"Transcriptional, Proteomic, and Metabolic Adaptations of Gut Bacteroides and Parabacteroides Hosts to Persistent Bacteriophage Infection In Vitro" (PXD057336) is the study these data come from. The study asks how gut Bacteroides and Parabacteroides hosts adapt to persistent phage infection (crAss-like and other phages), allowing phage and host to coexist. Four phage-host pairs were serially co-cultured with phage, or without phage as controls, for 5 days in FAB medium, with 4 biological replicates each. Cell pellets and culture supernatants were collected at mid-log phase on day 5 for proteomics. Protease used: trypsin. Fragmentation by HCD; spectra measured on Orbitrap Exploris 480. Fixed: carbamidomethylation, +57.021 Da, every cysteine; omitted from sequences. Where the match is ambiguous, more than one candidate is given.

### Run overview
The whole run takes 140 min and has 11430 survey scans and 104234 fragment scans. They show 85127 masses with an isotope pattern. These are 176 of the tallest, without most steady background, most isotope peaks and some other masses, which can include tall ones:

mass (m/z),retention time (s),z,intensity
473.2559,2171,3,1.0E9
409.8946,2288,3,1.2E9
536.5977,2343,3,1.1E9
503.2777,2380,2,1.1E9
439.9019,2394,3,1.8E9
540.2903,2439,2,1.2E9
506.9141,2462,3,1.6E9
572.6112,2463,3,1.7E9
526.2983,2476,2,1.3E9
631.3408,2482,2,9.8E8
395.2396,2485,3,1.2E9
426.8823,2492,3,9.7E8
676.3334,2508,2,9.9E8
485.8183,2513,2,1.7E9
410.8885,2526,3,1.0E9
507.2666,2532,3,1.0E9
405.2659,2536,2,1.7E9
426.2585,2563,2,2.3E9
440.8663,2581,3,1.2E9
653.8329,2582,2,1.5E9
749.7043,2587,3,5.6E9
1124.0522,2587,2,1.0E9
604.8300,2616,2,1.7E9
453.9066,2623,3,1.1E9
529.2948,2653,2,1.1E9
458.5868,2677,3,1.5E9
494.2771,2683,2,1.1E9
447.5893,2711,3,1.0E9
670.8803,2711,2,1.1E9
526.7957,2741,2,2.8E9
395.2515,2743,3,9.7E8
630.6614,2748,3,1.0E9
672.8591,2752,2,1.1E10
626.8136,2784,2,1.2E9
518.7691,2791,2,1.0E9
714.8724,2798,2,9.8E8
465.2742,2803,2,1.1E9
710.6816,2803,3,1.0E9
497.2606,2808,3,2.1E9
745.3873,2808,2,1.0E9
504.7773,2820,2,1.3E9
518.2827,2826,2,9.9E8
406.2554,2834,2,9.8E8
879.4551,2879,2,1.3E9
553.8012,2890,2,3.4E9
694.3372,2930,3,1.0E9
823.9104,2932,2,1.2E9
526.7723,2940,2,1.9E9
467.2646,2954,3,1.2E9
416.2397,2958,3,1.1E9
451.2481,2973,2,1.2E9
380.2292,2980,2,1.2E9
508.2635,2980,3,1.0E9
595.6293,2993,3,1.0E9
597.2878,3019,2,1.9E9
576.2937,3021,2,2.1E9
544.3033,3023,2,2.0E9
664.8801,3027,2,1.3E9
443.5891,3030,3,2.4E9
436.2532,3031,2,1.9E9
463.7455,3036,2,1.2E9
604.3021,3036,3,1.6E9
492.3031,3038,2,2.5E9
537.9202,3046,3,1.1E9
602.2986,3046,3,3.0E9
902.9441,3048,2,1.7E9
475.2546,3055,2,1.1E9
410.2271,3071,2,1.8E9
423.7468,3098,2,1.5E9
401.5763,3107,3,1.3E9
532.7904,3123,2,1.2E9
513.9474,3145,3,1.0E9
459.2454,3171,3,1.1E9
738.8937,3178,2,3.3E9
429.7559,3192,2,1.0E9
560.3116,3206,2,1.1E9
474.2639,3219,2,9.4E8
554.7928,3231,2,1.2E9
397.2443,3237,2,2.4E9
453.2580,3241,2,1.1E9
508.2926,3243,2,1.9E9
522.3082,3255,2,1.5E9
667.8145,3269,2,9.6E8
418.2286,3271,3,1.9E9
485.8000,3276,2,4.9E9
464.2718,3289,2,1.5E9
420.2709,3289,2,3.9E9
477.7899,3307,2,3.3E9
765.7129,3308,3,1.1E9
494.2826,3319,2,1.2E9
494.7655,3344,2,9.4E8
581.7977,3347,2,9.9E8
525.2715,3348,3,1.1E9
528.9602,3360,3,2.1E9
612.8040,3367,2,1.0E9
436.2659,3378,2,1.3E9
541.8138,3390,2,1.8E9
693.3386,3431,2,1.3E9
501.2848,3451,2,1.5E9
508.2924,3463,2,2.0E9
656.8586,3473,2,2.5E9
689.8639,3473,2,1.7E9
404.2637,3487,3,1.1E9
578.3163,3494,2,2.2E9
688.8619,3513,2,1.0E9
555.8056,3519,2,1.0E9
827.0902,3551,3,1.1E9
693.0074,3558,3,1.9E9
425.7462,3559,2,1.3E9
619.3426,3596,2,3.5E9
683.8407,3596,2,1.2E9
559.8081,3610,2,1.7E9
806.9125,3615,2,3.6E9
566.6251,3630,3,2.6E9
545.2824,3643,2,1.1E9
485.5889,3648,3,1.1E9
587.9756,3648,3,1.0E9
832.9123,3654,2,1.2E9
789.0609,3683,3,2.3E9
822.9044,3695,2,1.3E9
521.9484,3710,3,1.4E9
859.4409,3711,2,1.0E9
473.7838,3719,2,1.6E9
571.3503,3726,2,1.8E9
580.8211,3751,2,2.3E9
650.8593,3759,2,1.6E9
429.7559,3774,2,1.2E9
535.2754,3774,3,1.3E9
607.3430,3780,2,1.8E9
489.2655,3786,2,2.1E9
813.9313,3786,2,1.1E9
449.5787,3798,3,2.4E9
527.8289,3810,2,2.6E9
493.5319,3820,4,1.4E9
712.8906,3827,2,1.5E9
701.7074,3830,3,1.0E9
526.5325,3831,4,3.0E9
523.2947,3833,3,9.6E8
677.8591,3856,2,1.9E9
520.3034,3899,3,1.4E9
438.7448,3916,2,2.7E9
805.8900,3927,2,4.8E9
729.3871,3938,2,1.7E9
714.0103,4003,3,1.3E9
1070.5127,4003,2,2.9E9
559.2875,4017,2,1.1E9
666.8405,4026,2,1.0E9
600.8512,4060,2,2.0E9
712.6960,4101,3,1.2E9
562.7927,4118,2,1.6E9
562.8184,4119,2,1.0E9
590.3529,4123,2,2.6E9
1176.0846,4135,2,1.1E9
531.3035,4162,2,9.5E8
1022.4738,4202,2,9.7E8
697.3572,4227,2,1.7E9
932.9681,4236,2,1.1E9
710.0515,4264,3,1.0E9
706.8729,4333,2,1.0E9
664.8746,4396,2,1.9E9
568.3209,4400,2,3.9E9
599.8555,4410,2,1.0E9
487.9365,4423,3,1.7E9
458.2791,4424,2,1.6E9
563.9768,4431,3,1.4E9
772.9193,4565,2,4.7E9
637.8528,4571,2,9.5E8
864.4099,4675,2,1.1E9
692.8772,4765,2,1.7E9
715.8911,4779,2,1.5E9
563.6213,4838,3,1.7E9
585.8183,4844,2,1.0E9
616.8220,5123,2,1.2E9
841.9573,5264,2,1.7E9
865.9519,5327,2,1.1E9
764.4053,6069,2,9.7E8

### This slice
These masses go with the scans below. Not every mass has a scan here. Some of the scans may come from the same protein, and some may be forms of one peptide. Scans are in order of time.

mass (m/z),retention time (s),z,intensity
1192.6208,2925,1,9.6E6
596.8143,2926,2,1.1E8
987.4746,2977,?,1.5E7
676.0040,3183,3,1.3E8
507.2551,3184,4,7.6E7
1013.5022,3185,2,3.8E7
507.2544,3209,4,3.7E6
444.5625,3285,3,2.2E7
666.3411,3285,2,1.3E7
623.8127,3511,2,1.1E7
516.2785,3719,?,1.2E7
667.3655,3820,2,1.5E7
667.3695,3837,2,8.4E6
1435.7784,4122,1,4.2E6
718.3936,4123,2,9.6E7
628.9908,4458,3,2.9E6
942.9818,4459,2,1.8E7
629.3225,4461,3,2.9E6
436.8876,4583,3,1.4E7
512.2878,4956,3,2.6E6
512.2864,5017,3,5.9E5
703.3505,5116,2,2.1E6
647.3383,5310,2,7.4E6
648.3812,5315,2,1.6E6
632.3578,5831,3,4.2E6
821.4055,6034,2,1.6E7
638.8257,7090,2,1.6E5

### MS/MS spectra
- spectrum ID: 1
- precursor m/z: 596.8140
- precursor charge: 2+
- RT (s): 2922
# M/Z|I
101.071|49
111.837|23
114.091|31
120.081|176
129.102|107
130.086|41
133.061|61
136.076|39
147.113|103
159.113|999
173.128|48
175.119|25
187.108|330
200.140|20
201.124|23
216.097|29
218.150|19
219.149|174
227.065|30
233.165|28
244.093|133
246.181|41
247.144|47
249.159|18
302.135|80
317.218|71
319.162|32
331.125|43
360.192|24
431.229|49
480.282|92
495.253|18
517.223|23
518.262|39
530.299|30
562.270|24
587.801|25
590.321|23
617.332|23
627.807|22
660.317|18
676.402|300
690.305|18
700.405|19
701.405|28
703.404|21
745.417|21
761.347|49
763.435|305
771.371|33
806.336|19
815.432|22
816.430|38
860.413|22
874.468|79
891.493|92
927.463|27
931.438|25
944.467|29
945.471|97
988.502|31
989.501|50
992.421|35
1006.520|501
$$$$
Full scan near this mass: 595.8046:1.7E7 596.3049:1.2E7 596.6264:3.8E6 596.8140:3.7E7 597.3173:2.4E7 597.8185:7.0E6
Fragment matches:
immonium Q	101.071
y1-H2O	129.102
y1-NH3	130.086
immonium Y	136.076
y1	147.113
a2	159.113
b2	187.108
int(QS)	216.097
int(DQ)	244.093
y2	246.181
b3	302.135
y3	317.218
int(DQS)	331.125
int(PVY)	360.192
int(PVYA)	431.229
y4	480.282
y9-NH3++	495.253
b5	517.223
int(PVYAV)	530.299
y6	676.402
y7-H2O	745.417
y7	763.435
y8-NH3	874.468
y8	891.493
y9-H2O	988.502
y9-NH3	989.501
y9	1006.520
Call: SVDQSPVYAVK 0.99
Protein: Chromosome partitioning protein ParB (DW712_21020, A0A139L3P4, Bacteroides intestinalis)

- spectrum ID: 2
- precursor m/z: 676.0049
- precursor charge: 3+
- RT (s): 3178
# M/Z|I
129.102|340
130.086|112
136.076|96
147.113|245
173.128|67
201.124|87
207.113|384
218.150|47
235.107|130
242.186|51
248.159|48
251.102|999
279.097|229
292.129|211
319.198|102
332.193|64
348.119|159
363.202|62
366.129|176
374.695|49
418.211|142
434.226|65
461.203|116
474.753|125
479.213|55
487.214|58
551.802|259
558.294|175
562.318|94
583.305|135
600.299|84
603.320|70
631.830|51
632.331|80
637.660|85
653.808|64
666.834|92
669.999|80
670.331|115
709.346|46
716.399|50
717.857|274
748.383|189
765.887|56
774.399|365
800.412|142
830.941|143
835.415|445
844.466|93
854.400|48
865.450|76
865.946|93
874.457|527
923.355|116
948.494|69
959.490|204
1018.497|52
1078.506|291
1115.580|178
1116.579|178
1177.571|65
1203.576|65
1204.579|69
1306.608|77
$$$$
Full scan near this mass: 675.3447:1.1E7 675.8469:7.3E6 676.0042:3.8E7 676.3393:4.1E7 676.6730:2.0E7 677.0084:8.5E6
Fragment matches:
y1-H2O	129.102
y1-NH3	130.086
immonium Y	136.076
y1	147.113
int(SI-CO)	173.128
int(SI)	201.124
int(IK)	242.186
y2	248.159
a2	251.102
b2	279.097
y3	319.198
b3-H2O	348.119
b3	366.129
y7++	374.695
y8++	418.211
y4	434.226
b4-H2O	461.203
y9++	474.753
b4	479.213
int(KEND)	487.214
y5	562.318
y16+++	583.305
y17+++	637.660
y12++	653.808
prec-H2O+++	669.999
prec-NH3+++	670.331
y13-NH3++	709.346
y13++	717.857
y7	748.383
y14-NH3++	765.887
y14++	774.399
y15++	830.941
y8	835.415
b15++	854.400
y16-H2O++	865.450
y16-NH3++	865.946
y16++	874.457
y9	948.494
b9	1078.506
y11	1177.571
y12	1306.608
Call: DYSIIKENDLSADKDATK 0.99
Protein: DUF5074 domain-containing protein (EAJ06_12575, A0A4Q5HDN8, Bacteroides intestinalis)

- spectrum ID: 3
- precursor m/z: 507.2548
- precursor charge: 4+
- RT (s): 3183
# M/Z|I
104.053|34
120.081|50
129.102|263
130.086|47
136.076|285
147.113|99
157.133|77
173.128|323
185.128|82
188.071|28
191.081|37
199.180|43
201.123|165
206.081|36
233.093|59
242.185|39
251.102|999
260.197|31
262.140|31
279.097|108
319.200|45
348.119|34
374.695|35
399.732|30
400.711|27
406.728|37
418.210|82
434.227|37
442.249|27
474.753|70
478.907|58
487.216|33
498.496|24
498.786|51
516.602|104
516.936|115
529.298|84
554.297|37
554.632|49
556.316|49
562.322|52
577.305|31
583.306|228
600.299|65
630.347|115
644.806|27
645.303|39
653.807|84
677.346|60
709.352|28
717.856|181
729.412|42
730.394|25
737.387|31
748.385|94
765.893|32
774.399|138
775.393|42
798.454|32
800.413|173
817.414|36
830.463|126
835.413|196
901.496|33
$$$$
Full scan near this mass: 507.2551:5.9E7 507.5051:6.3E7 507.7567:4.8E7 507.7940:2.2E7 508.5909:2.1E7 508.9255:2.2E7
The same neutral mass as scan 2, in a different charge state and at about the same time. Shared peaks include that scan's y7++, y8, y8++, y9++, y12++, y13++, y14++ and y16+++.
Fragment matches:
y1-H2O	129.102
y1-NH3	130.086
immonium Y	136.076
y1	147.113
int(SI-CO)	173.128
int(SI)	201.123
int(IK)	242.185
a2	251.102
b2	279.097
y3	319.200
b3-H2O	348.119
y7++	374.695
y8++	418.210
y4	434.227
y9++	474.753
y13+++	478.907
int(KEND)	487.216
y14+++	516.602
y14+++ isotope	516.936
y15+++	554.297
y15+++ isotope	554.632
y5	562.322
y16+++	583.306
y12-H2O++	644.806
y12-H2O++ isotope	645.303
y12++	653.807
y6	677.346
y13++	717.856
y7	748.385
y14++	774.399
y8	835.413
Call: DYSIIKENDLSADKDATK 0.99
Protein: DUF5074 domain-containing protein (EAJ06_12575, A0A4Q5HDN8, Bacteroides intestinalis)
Likely also present: LATVTPGDLK, charge 2, m/z 507.79; its peaks: b2 185.128, y2 260.197, y5 529.298, y6 630.347, y7 729.412, y8 830.463, y9 901.496

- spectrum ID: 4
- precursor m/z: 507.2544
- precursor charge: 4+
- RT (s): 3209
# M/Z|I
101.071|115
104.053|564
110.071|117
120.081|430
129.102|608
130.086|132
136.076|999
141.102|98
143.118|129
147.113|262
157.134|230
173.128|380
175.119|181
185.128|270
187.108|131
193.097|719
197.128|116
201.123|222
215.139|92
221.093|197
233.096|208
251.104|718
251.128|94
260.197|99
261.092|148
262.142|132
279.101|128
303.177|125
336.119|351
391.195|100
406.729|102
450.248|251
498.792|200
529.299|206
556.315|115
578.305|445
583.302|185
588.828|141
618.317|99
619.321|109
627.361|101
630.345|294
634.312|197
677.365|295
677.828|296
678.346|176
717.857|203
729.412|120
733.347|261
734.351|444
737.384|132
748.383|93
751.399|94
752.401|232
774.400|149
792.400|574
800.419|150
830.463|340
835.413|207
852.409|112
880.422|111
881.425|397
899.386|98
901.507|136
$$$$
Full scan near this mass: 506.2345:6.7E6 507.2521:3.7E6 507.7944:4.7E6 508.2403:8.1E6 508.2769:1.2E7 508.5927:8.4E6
The same precursor as scan 3 and at about the same time. Shared peaks include that scan's b2, y1, y7, y8, y13++, y14++ and y16+++.
Fragment matches:
y1-H2O	129.102
y1-NH3	130.086
immonium Y	136.076
y1	147.113
a2	251.104
b2	279.101
y16+++	583.302
y13++	717.857
y7	748.383
y14++	774.400
y8	835.413
Call: DYSIIKENDLSADKDATK 0.90
Protein: DUF5074 domain-containing protein (EAJ06_12575, A0A4Q5HDN8, Bacteroides intestinalis)
Likely also present: LATVTPGDLK, charge 2, m/z 507.79; its peaks: b2 185.128, y2 260.197, y5 529.299, y6 630.345, y7 729.412, y8 830.463

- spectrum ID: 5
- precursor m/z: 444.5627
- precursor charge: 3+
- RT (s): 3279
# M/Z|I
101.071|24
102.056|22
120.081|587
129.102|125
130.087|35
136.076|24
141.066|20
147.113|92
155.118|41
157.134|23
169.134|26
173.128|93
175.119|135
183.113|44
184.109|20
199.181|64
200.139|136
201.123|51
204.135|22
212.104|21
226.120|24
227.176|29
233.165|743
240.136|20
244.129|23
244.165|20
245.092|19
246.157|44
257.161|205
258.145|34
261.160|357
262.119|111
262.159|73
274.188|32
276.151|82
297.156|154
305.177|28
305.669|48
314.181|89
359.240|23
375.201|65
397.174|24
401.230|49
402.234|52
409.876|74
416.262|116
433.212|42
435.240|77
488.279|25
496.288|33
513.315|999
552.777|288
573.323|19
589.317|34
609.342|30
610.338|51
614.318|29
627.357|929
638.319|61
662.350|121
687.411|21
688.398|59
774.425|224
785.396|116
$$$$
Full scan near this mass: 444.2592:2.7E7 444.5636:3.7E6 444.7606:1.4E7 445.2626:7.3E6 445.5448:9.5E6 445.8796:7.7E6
Fragment matches:
immonium E	102.056
y1	175.119
a2	200.139
a3	257.161
y5-H2O++	314.181
y6++	401.230
y9++	552.777
y5-H2O	627.357
Call: NIGMDRDELLR 0.90
Protein: Chromosome partitioning protein ParB (DW712_21020, A0A139L3P4, Bacteroides intestinalis)
Likely also present: LFNPGIAR, charge 2, m/z 444.26; its peaks: y2 246.157, b2 261.160, y3 359.240, b3 375.201, y4 416.262, y5 513.315, y7 774.425

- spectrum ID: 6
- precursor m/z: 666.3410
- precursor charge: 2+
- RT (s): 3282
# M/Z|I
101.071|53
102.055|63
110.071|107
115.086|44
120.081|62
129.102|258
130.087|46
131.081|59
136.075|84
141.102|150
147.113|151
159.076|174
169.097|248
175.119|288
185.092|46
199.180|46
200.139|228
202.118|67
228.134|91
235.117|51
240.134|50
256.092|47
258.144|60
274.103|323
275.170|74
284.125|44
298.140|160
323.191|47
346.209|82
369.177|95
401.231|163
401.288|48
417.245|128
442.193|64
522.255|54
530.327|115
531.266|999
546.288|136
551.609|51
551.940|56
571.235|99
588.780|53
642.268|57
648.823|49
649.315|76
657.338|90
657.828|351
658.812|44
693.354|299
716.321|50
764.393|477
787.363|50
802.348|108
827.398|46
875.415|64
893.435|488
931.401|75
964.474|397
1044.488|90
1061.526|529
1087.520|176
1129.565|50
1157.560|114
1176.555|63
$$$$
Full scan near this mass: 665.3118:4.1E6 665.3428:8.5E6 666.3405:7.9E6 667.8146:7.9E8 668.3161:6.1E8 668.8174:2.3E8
Fragment matches:
immonium E	102.055
y1	175.119
a2	200.139
b2	228.134
y6++	401.231
y3	401.288
y4	530.327
prec-H2O++	657.338
prec-NH3++	657.828
b7	802.348
b8	931.401
b9	1044.488
y9-NH3	1087.520
a10	1129.565
b10	1157.560
Call: NIGMDRDELLR 0.99
Protein: Chromosome partitioning protein ParB (DW712_21020, A0A139L3P4, Bacteroides intestinalis)

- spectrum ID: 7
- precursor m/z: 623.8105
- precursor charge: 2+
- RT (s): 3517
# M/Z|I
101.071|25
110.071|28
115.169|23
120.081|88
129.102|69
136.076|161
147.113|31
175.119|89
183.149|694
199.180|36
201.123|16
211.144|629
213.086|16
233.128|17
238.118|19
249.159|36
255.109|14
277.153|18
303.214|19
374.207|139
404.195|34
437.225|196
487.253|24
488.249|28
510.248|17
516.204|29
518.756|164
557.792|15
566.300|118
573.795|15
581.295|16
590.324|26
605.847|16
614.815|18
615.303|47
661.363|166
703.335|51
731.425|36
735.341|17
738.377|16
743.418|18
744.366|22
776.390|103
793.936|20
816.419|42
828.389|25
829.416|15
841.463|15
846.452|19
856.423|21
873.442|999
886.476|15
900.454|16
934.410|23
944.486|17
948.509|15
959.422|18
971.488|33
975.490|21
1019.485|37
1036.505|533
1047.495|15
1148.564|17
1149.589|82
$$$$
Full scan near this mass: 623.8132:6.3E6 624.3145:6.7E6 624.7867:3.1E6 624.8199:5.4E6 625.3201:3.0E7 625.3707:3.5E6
Fragment matches:
immonium Q	101.071
y1	175.119
b2-NH3	255.109
y8++	488.249
b4	516.204
y9-NH3++	557.792
y9++	566.300
prec-H2O++	614.815
prec-NH3++	615.303
y6	731.425
b7	828.389
y7-NH3	829.416
y7	846.452
b8	959.422
y8	975.490
Call: DREDALQMLR 0.90
Protein: dTTP/UTP pyrophosphatase (maf, A0AAQ0LNT5, Bacteroides intestinalis)

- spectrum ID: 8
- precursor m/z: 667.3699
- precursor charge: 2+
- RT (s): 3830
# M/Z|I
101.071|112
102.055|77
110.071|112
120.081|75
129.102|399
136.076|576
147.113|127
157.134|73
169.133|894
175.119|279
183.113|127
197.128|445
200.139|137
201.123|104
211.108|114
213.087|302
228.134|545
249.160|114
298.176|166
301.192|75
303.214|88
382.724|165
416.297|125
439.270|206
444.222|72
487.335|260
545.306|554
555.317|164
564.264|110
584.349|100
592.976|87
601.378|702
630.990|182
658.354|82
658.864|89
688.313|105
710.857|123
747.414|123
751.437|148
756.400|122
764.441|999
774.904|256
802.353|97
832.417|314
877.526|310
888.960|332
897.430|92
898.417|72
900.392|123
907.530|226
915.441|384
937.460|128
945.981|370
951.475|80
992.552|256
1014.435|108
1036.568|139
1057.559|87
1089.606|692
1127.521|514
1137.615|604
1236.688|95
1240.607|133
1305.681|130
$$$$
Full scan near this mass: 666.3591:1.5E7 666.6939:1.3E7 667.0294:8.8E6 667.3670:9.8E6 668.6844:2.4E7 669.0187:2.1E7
Fragment matches:
immonium E	102.055
y1-H2O	129.102
immonium Y	136.076
y1	147.113
a2	169.133
b2	197.128
b3	298.176
prec-NH3++	658.864
y6	751.437
y8	907.530
y9	1036.568
y10	1137.615
y11	1236.688
Call: PVTEGVYLNTIK 0.99
Protein: DUF5074 domain-containing protein (EAJ06_12575, A0A4Q5HDN8, Bacteroides intestinalis)

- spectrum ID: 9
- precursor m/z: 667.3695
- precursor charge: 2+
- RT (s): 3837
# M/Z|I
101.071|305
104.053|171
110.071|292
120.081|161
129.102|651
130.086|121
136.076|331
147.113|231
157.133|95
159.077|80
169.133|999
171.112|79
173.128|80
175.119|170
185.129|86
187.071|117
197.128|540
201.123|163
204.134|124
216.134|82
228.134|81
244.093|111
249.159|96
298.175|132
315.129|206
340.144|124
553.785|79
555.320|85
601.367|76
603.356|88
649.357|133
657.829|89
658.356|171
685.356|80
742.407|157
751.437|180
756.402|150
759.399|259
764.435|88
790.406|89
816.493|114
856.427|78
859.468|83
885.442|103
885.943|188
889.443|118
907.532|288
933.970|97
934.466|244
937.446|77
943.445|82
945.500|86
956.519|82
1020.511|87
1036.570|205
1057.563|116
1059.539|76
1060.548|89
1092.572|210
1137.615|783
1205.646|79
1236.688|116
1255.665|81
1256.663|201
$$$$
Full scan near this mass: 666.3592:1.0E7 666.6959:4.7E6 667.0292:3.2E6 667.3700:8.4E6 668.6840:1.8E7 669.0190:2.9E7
The same precursor as scan 8 and at about the same time. Shared peaks include that scan's b2, b3, y1, y6, y8, y9, y10 and y11.
Fragment matches:
y1-H2O	129.102
y1-NH3	130.086
immonium Y	136.076
y1	147.113
a2	169.133
b2	197.128
b3	298.175
y6	751.437
b8	859.468
y8	907.532
y9	1036.570
y10	1137.615
y11	1236.688
Call: PVTEGVYLNTIK 0.99
Protein: DUF5074 domain-containing protein (EAJ06_12575, A0A4Q5HDN8, Bacteroides intestinalis)

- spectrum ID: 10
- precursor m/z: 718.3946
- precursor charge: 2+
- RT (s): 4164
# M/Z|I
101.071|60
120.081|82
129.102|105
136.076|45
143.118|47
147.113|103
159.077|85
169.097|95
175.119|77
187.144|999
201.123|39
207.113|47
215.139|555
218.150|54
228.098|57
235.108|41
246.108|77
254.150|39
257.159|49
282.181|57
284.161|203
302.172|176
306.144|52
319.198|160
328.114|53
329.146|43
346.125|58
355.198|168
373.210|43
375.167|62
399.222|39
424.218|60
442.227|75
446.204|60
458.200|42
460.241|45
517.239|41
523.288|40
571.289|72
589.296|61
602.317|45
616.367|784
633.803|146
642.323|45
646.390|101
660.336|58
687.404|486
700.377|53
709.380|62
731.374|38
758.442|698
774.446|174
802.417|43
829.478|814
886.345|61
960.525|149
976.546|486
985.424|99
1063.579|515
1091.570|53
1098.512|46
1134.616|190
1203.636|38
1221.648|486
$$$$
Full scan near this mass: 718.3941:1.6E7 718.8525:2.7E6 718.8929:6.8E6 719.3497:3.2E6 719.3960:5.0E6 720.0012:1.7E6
Fragment matches:
immonium F	120.081
y1-H2O	129.102
y1	147.113
int(SA)	159.077
int(AP)	169.097
a2	187.144
y2-NH3	201.123
int(SF-CO)	207.113
b2	215.139
y2	218.150
int(SAS-H2O)	228.098
int(SF)	235.108
int(SAS)	246.108
b3-H2O	284.161
b3	302.172
int(ASF)	306.144
y3	319.198
b4-H2O	355.198
b4	373.210
int(PSIT)	399.222
b5-H2O	442.227
b5	460.241
y11-H2O++	523.288
b6-H2O	589.296
y13-H2O++	602.317
y6	616.367
b7-H2O	660.336
y7	687.404
b8-H2O	731.374
y8	758.442
b9-H2O	802.417
y9	829.478
y10	976.546
y11	1063.579
y12	1134.616
y13-H2O	1203.636
y13	1221.648
Call: TLSASFAAAPSITAK 0.99
Protein: DUF5074 domain-containing protein (EAJ06_12575, A0A4Q5HDN8, Bacteroides intestinalis)
Likely also present: ESEMWQTAVTVR, charge 2, m/z 718.85; its peaks: y1 175.119, b3 346.125, y6 646.390, y7 774.446, y8 960.525, y9 1091.570

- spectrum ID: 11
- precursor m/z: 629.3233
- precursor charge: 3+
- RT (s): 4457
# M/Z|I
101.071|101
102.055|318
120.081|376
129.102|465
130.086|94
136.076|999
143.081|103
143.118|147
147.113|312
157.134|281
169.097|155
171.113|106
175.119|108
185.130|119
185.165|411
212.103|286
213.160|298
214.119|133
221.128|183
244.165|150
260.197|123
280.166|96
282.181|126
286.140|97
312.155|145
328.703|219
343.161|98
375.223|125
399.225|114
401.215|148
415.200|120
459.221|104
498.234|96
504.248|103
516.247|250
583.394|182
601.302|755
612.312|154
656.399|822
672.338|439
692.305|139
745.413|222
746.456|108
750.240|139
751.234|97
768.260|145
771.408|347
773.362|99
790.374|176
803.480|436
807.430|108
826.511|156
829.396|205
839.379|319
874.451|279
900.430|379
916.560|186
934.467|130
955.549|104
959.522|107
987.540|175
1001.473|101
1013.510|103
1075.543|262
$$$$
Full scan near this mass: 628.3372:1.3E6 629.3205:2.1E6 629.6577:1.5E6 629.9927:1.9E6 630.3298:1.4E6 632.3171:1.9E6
Fragment matches:
immonium E	102.055
y1-H2O	129.102
y1-NH3	130.086
immonium Y	136.076
y1	147.113
a2	185.165
b2	213.160
y4	504.248
y5	601.302
y6	672.338
y7	771.408
b7	790.374
b9	1001.473
Call: IVANDYNPNIVAPPEMK picked at isotope +1 0.98
Protein: Chromosome partitioning protein ParB (DW712_21020, A0A139L3P4, Bacteroides intestinalis)

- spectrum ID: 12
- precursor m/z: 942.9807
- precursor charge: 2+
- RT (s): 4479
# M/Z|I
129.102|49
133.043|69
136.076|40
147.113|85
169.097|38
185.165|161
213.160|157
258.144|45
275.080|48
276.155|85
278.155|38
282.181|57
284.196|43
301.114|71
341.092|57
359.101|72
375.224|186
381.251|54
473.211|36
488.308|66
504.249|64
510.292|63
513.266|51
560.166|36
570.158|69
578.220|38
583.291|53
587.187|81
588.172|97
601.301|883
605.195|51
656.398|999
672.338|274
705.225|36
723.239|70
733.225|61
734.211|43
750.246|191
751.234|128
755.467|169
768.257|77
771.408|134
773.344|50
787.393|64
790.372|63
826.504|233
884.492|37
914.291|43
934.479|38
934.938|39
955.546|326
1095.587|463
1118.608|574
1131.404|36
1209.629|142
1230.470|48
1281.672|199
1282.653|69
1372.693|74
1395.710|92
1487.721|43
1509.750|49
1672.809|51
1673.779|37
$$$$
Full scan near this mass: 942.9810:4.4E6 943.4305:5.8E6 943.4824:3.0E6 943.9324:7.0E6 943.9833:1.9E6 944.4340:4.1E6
Fragment matches:
y1-H2O	129.102
immonium Y	136.076
y1	147.113
a2	185.165
b2	213.160
y2	278.155
b3	284.196
int(AND)	301.114
int(IVAP)	381.251
y4	504.249
b5	513.266
y5-H2O	583.291
y5	601.301
y6	672.338
y7	771.408
b7-NH3	773.344
b7	790.372
y8	884.492
y10	1095.587
y11	1209.629
y12	1372.693
y13	1487.721
y15	1672.809
Call: IVANDYNPNIVAPPEMK 0.99
Protein: Chromosome partitioning protein ParB (DW712_21020, A0A139L3P4, Bacteroides intestinalis)
Likely also present: ESCNNYYEAVPAIVEK, charge 2, m/z 943.43; its peaks: y2 276.155, y3 375.224, y4 488.308, b5 605.195, y6 656.398, y7 755.467, b6 768.257, y8 826.504, y9 955.546, y10 1118.608, b9 1131.404, b10 1230.470, y11 1281.672, y12 1395.710, y13 1509.750

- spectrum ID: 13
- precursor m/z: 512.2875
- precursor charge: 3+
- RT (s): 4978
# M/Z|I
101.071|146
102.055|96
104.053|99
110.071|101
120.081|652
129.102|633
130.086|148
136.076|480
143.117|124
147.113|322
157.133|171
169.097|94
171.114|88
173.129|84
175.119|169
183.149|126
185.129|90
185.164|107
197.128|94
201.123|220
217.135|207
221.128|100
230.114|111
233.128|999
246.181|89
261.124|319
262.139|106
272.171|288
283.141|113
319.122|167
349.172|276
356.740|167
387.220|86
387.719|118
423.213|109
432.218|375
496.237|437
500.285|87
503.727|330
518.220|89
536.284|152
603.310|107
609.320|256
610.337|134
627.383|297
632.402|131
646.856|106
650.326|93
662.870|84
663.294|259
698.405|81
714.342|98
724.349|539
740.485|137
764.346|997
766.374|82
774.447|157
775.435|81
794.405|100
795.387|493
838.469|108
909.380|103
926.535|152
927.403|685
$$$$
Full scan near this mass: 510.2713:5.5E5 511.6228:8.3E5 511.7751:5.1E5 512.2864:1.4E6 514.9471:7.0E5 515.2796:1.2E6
Fragment matches:
immonium Q	101.071
immonium F	120.081
y1-H2O	129.102
y1-NH3	130.086
y1	147.113
y2	262.139
y3	349.172
y4	496.237
y5	609.320
b6	627.383
y6	724.349
y7	795.387
b9	926.535
Call: LKQISGLADLFSDK 0.99
Protein: Chromosome partitioning protein ParB (DW712_21020, A0A139L3P4, Bacteroides intestinalis)

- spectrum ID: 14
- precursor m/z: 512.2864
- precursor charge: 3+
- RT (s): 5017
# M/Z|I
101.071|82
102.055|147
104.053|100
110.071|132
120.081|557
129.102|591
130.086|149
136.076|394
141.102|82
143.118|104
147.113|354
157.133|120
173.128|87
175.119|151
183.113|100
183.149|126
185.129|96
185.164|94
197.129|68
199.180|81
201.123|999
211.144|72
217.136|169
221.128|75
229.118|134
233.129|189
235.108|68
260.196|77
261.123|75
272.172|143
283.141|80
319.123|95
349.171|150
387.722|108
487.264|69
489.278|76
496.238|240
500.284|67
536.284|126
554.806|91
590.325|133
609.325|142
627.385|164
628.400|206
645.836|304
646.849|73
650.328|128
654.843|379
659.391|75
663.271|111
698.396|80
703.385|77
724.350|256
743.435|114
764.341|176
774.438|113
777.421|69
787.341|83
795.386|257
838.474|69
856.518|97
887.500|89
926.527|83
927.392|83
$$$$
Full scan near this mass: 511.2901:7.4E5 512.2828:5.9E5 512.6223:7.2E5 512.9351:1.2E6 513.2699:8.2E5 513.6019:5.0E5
The same precursor as scan 13. The peaks in common include scan 13's b6, b9, y1, y3, y4, y5, y6 and y7.
Fragment matches:
immonium Q	101.071
immonium F	120.081
y1-H2O	129.102
y1-NH3	130.086
y1	147.113
y3	349.171
y4	496.238
y5	609.325
b6	627.385
y6	724.350
y7	795.386
b9	926.527
Call: LKQISGLADLFSDK 0.99
Protein: Chromosome partitioning protein ParB (DW712_21020, A0A139L3P4, Bacteroides intestinalis)

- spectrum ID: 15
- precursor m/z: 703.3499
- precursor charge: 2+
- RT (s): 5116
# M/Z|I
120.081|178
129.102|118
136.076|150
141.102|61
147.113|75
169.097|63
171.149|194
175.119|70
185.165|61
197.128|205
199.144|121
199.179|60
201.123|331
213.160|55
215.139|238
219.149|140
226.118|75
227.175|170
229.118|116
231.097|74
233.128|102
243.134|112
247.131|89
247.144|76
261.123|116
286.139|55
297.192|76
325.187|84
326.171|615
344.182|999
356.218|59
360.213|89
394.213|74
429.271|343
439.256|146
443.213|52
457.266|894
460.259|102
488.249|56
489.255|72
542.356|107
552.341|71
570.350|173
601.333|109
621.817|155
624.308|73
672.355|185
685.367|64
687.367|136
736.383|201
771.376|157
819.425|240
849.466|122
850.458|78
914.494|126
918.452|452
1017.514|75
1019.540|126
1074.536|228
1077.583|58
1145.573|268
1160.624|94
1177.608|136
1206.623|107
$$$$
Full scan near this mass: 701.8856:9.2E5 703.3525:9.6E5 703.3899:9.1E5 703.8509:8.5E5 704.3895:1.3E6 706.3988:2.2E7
Fragment matches:
immonium F	120.081
immonium Y	136.076
y1	175.119
int(PAG)	226.118
a2	233.128
b2	261.123
int(PAGV)	325.187
int(VFF)	394.213
a5	460.259
b5	488.249
y11++	621.817
y5	624.308
y6	771.376
y7	918.452
y8	1017.514
y9	1074.536
y10	1145.573
Call: YPAGVFFTSNFR 0.99
Protein: DUF5074 domain-containing protein (EAJ06_12575, A0A4Q5HDN8, Bacteroides intestinalis)
Likely also present: DIGTTVFPDAELK, charge 2, m/z 703.36; its peaks: y1 147.113, b2 229.118, b3 286.139, y6 672.355, y7 819.425, y9 1019.540, y11 1177.608

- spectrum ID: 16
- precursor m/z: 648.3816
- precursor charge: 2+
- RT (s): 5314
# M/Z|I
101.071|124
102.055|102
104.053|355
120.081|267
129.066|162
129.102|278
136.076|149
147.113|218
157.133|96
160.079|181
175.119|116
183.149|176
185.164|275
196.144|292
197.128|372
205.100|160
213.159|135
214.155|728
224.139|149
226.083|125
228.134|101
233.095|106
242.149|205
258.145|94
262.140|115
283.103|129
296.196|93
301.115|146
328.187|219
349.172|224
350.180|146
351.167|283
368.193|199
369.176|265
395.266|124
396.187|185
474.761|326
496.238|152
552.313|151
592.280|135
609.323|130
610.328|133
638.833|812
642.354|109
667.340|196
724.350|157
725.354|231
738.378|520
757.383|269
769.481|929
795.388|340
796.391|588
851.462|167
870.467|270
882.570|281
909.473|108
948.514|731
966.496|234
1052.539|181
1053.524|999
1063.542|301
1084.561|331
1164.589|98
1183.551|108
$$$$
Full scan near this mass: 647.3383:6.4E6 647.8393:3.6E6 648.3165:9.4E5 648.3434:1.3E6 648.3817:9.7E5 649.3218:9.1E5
Fragment matches:
a1	102.055
y1-H2O	129.102
y1	147.113
b2-H2O	226.083
y2	262.140
b3-H2O	283.103
b3	301.115
b4-H2O	396.187
y7	769.481
y8	882.570
Call: ENGLLPVVVIDK 0.90
Protein: Chromosome partitioning protein ParB (DW712_21020, A0A139L3P4, Bacteroides intestinalis)
Likely also present: MTDPIADYLTR, charge 2, m/z 648.31; its peaks: y1 175.119, b2 233.095, y4 552.313, y5 667.340, y6 738.378, y7 851.462, y8 948.514, y9 1063.542, y10 1164.589

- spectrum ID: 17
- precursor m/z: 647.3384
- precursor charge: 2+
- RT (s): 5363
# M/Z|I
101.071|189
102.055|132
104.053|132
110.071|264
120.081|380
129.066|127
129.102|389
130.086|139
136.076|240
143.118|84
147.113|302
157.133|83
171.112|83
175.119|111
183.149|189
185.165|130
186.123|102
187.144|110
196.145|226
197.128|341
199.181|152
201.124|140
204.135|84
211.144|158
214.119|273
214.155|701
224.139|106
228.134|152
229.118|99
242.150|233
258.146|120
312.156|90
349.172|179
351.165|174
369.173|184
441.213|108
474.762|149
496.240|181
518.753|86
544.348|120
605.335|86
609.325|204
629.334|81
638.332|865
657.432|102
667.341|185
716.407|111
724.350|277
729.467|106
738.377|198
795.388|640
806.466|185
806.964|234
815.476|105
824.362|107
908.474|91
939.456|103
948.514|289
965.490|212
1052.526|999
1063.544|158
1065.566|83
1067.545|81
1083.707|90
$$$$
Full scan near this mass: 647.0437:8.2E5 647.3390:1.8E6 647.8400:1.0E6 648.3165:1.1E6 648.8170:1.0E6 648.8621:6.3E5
Against scan 14, this peptide measures about 241.18 Da lighter. The peaks in common include that scan's y1, y3, y4, y5, y6 and y7.
Fragment matches:
a1	101.071
immonium F	120.081
y1-H2O	129.102
y1-NH3	130.086
int(GL-CO)	143.118
y1	147.113
int(GL)	171.112
int(IS)	201.124
a2	214.155
b2-H2O	224.139
int(DL)	229.118
b2	242.150
int(ISG)	258.146
b3-NH3	312.156
y3	349.172
b4-NH3	369.173
y4	496.240
y5	609.325
prec-H2O++	638.332
b7-H2O	667.341
y6	724.350
y7	795.388
y8	908.474
y9	965.490
y10	1052.526
Call: QISGLADLFSDK 0.99
Protein: Chromosome partitioning protein ParB (DW712_21020, A0A139L3P4, Bacteroides intestinalis)

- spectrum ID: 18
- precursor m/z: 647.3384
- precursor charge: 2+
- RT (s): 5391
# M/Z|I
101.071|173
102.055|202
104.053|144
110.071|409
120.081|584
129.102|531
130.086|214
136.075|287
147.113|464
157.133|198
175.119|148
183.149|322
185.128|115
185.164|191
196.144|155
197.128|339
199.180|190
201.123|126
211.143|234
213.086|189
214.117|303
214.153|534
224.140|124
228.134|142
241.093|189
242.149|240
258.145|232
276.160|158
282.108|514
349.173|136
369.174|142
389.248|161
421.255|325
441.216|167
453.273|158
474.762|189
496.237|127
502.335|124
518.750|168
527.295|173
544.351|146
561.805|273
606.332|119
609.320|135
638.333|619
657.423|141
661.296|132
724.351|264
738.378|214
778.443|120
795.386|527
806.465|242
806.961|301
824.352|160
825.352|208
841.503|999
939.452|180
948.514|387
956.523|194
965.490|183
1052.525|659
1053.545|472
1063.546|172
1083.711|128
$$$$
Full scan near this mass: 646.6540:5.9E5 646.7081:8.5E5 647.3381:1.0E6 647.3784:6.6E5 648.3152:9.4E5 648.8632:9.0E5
Same precursor as scan 17 and at about the same time. Recurring here: that scan's y1, y3, y4, y5, y6, y7, y9 and y10.
Fragment matches:
a1	101.071
immonium F	120.081
y1-H2O	129.102
y1-NH3	130.086
y1	147.113
a2	214.153
b2-H2O	224.140
b2	242.149
int(ISG)	258.145
y3	349.173
b4-NH3	369.174
y4	496.237
y5	609.320
prec-H2O++	638.333
y6	724.351
y7	795.386
y9	965.490
y10	1052.525
Call: QISGLADLFSDK 0.99
Protein: Chromosome partitioning protein ParB (DW712_21020, A0A139L3P4, Bacteroides intestinalis)
Likely also present: MTDPIADYLTR, charge 2, m/z 648.32; its peaks: y1 175.119, y3 389.248, y6 738.378, y8 948.514, y9 1063.546

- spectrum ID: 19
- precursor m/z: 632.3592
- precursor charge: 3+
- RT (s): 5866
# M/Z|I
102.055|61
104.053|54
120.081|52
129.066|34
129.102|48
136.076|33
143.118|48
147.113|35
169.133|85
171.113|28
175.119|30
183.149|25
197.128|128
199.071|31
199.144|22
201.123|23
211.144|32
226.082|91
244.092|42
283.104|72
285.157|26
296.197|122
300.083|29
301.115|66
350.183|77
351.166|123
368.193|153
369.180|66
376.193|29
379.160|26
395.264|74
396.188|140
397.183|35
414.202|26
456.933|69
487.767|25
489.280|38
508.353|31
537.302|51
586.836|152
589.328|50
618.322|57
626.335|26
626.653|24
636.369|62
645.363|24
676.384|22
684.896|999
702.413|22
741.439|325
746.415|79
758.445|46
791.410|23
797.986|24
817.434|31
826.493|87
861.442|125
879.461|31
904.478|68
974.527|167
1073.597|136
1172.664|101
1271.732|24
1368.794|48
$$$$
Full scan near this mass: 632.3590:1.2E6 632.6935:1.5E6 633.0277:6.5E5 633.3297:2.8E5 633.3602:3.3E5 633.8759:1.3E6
Against scan 16, this peptide measures about 599.31 Da heavier. The peaks in common include that scan's b3. Shifted by that mass: that scan's y1 to 746.415 (y6 here), y2 to 861.442 (y7 here), y7 to 1368.794 (y12 here).
Fragment matches:
a1	102.055
int(GL-CO)	143.118
int(PV-CO)	169.133
int(GL)	171.113
y1	175.119
int(LP-CO)	183.149
int(PV)	197.128
int(VV)	199.144
int(LS)	201.123
int(LP)	211.144
b2-H2O	226.082
b2	244.092
b3-H2O	283.104
int(NGL)	285.157
int(PVV)	296.197
b3	301.115
y3	376.193
int(PVVV)	395.264
b4-H2O	396.188
b4	414.202
y8++	487.767
y4	489.280
int(PVVVI)	508.353
y9++	537.302
y10++	586.836
y5	618.322
y11++	636.369
y12-NH3++	676.384
y12++	684.896
y13++	741.439
y6	746.415
y14++	797.986
y15++	826.493
y7	861.442
y8	974.527
y9	1073.597
y10	1172.664
y11	1271.732
y12	1368.794
Call: ENGLLPVVVIDKELSNR 0.99
Protein: Chromosome partitioning protein ParB (DW712_21020, A0A139L3P4, Bacteroides intestinalis)

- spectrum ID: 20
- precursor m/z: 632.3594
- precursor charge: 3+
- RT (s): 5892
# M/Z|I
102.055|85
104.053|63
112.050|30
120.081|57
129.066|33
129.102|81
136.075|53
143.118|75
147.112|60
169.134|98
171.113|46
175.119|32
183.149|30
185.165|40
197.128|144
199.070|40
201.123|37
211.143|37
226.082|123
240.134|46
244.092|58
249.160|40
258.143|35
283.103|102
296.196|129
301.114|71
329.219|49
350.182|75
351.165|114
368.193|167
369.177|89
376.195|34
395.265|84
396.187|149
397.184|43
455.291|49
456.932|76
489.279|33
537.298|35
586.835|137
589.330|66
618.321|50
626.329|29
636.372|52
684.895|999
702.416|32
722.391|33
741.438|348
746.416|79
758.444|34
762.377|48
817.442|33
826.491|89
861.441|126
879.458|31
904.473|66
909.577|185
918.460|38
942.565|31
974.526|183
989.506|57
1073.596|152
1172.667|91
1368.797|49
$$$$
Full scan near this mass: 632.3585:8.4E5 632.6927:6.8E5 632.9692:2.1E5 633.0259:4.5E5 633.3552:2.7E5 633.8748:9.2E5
Same precursor as scan 19 and at about the same time. Shared peaks include scan 19's y9++, y10, y10++, y11++, y12, y12++, y13++ and y15++.
Fragment matches:
a1	102.055
int(GL-CO)	143.118
int(PV-CO)	169.134
int(GL)	171.113
y1	175.119
int(LP-CO)	183.149
int(PV)	197.128
int(LS)	201.123
int(LP)	211.143
b2-H2O	226.082
int(KE-H2O)	240.134
b2	244.092
int(KE)	258.143
b3-H2O	283.103
int(PVV)	296.196
b3	301.114
y3	376.195
int(PVVV)	395.265
b4-H2O	396.187
y4	489.279
y9++	537.298
y10++	586.835
y5	618.321
y11++	636.372
y12++	684.895
y13++	741.438
y6	746.416
y15++	826.491
y7	861.441
y8	974.526
y9	1073.596
y10	1172.667
y12	1368.797
Call: ENGLLPVVVIDKELSNR 0.99
Protein: Chromosome partitioning protein ParB (DW712_21020, A0A139L3P4, Bacteroides intestinalis)
Likely also present: SNEMVEVAMSDISNQLK, charge 3, m/z 632.30; its peaks: y1 147.112, y5 589.330, y6 702.416, y7 817.442, y8 904.473

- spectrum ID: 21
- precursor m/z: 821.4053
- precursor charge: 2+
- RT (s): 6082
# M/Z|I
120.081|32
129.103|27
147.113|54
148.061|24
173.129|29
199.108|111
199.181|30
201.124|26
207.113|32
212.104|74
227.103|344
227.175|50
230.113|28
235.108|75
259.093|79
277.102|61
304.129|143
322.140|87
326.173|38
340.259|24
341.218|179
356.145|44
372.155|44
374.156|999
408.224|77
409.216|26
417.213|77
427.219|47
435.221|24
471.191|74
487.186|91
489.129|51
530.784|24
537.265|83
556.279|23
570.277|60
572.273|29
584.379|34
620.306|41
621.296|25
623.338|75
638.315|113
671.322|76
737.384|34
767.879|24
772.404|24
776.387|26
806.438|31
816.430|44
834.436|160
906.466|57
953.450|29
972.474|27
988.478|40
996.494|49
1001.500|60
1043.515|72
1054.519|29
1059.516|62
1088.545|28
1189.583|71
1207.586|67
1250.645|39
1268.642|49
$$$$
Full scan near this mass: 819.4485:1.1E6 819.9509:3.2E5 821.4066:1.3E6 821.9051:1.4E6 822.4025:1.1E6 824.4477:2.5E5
Fragment matches:
immonium F	120.081
y1	148.061
int(SI-CO)	173.129
int(TP)	199.108
int(SI)	201.124
a2	207.113
int(PN)	212.104
int(PE)	227.103
b2	235.108
y2-H2O	259.093
y2	277.102
b3-H2O	304.129
b3	322.140
int(PVE)	326.173
y3-H2O	356.145
y3	374.156
int(PNPV)	408.224
b4-H2O	417.213
int(PVET)	427.219
b4	435.221
int(PNPVE)	537.265
y5	570.277
int(PVETPV)	623.338
int(PNPVET)	638.315
y6	671.322
y9	996.494
b10-H2O	1054.519
y11-H2O	1189.583
y11	1207.586
b12-H2O	1250.645
b12	1268.642
Call: SFSIPNPVETPVPEE 0.99
Protein: Chromosome partitioning protein ParB (DW712_21020, A0A139L3P4, Bacteroides intestinalis)

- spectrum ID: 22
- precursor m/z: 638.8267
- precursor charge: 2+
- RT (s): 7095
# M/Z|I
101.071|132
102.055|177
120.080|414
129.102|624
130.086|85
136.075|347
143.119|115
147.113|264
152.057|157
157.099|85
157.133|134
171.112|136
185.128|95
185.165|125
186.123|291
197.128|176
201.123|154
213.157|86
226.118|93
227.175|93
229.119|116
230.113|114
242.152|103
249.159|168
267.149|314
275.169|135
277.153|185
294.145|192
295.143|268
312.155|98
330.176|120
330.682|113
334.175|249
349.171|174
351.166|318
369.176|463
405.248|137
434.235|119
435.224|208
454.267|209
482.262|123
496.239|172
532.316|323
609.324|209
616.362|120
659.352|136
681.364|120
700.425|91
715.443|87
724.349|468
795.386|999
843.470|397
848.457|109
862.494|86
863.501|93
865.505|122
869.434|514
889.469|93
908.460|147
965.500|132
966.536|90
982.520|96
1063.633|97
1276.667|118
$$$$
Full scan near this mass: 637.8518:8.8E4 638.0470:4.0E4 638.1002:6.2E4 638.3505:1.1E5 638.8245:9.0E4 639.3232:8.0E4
Against scan 17, this peptide measures about 17.02 Da lighter. The peaks in common include scan 17's y1, y3, y4, y5, y6, y7, y8 and y9.
Fragment matches:
immonium Q	101.071
immonium F	120.080
y1-H2O	129.102
y1-NH3	130.086
y1	147.113
a2	197.128
b3-H2O	294.145
b3	312.155
y3	349.171
b4-H2O	351.166
b4	369.176
a5	454.267
b5	482.262
y4	496.239
y5	609.324
y6	724.349
y7	795.386
y8	908.460
y9	965.500
Call: (pyro)-QISGLADLFSDK 0.99
Protein: Chromosome partitioning protein ParB (DW712_21020, A0A139L3P4, Bacteroides intestinalis)

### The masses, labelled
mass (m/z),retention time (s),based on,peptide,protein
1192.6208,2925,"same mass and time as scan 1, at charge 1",SVDQSPVYAVK,Chromosome partitioning protein ParB (A0A139L3P4)
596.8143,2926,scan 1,SVDQSPVYAVK,Chromosome partitioning protein ParB (A0A139L3P4)
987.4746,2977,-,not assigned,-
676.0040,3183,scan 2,DYSIIKENDLSADKDATK,DUF5074 domain-containing protein (A0A4Q5HDN8)
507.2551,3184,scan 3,DYSIIKENDLSADKDATK,DUF5074 domain-containing protein (A0A4Q5HDN8)
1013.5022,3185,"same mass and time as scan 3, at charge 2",DYSIIKENDLSADKDATK,DUF5074 domain-containing protein (A0A4Q5HDN8)
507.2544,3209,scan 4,DYSIIKENDLSADKDATK,DUF5074 domain-containing protein (A0A4Q5HDN8)
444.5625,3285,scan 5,NIGMDRDELLR,Chromosome partitioning protein ParB (A0A139L3P4)
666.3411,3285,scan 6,NIGMDRDELLR,Chromosome partitioning protein ParB (A0A139L3P4)
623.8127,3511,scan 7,DREDALQMLR,maf
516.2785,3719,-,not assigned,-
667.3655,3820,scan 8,PVTEGVYLNTIK,DUF5074 domain-containing protein (A0A4Q5HDN8)
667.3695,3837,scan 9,PVTEGVYLNTIK,DUF5074 domain-containing protein (A0A4Q5HDN8)
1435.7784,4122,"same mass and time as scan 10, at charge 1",TLSASFAAAPSITAK,DUF5074 domain-containing protein (A0A4Q5HDN8)
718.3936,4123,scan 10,TLSASFAAAPSITAK,DUF5074 domain-containing protein (A0A4Q5HDN8)
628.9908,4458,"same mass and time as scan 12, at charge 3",IVANDYNPNIVAPPEMK,Chromosome partitioning protein ParB (A0A139L3P4)
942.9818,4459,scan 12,IVANDYNPNIVAPPEMK,Chromosome partitioning protein ParB (A0A139L3P4)
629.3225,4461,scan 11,IVANDYNPNIVAPPEMK picked at isotope +1,Chromosome partitioning protein ParB (A0A139L3P4)
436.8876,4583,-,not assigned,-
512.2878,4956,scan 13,LKQISGLADLFSDK,Chromosome partitioning protein ParB (A0A139L3P4)
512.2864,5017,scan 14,LKQISGLADLFSDK,Chromosome partitioning protein ParB (A0A139L3P4)
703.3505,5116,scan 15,YPAGVFFTSNFR,DUF5074 domain-containing protein (A0A4Q5HDN8)
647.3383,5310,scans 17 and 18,QISGLADLFSDK,Chromosome partitioning protein ParB (A0A139L3P4)
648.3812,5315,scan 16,ENGLLPVVVIDK,Chromosome partitioning protein ParB (A0A139L3P4)
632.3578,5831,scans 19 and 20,ENGLLPVVVIDKELSNR,Chromosome partitioning protein ParB (A0A139L3P4)
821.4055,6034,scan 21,SFSIPNPVETPVPEE,Chromosome partitioning protein ParB (A0A139L3P4)
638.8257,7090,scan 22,(pyro)-QISGLADLFSDK,Chromosome partitioning protein ParB (A0A139L3P4)

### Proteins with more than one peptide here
- Scans 1, 5, 6, 11, 12, 13, 14, 16, 17, 18, 19, 20, 21 and 22: 8 peptides of Chromosome partitioning protein ParB (DW712_21020, A0A139L3P4, Bacteroides intestinalis). These scans cover residues 2-12, 19-35, 83-99 and 138-177 of its 177 residues.
- Scans 2, 3, 4, 8, 9, 10 and 15: 4 peptides of DUF5074 domain-containing protein (EAJ06_12575, A0A4Q5HDN8, Bacteroides intestinalis). These scans cover residues 317-349, 396-407 and 440-451 of its 451 residues.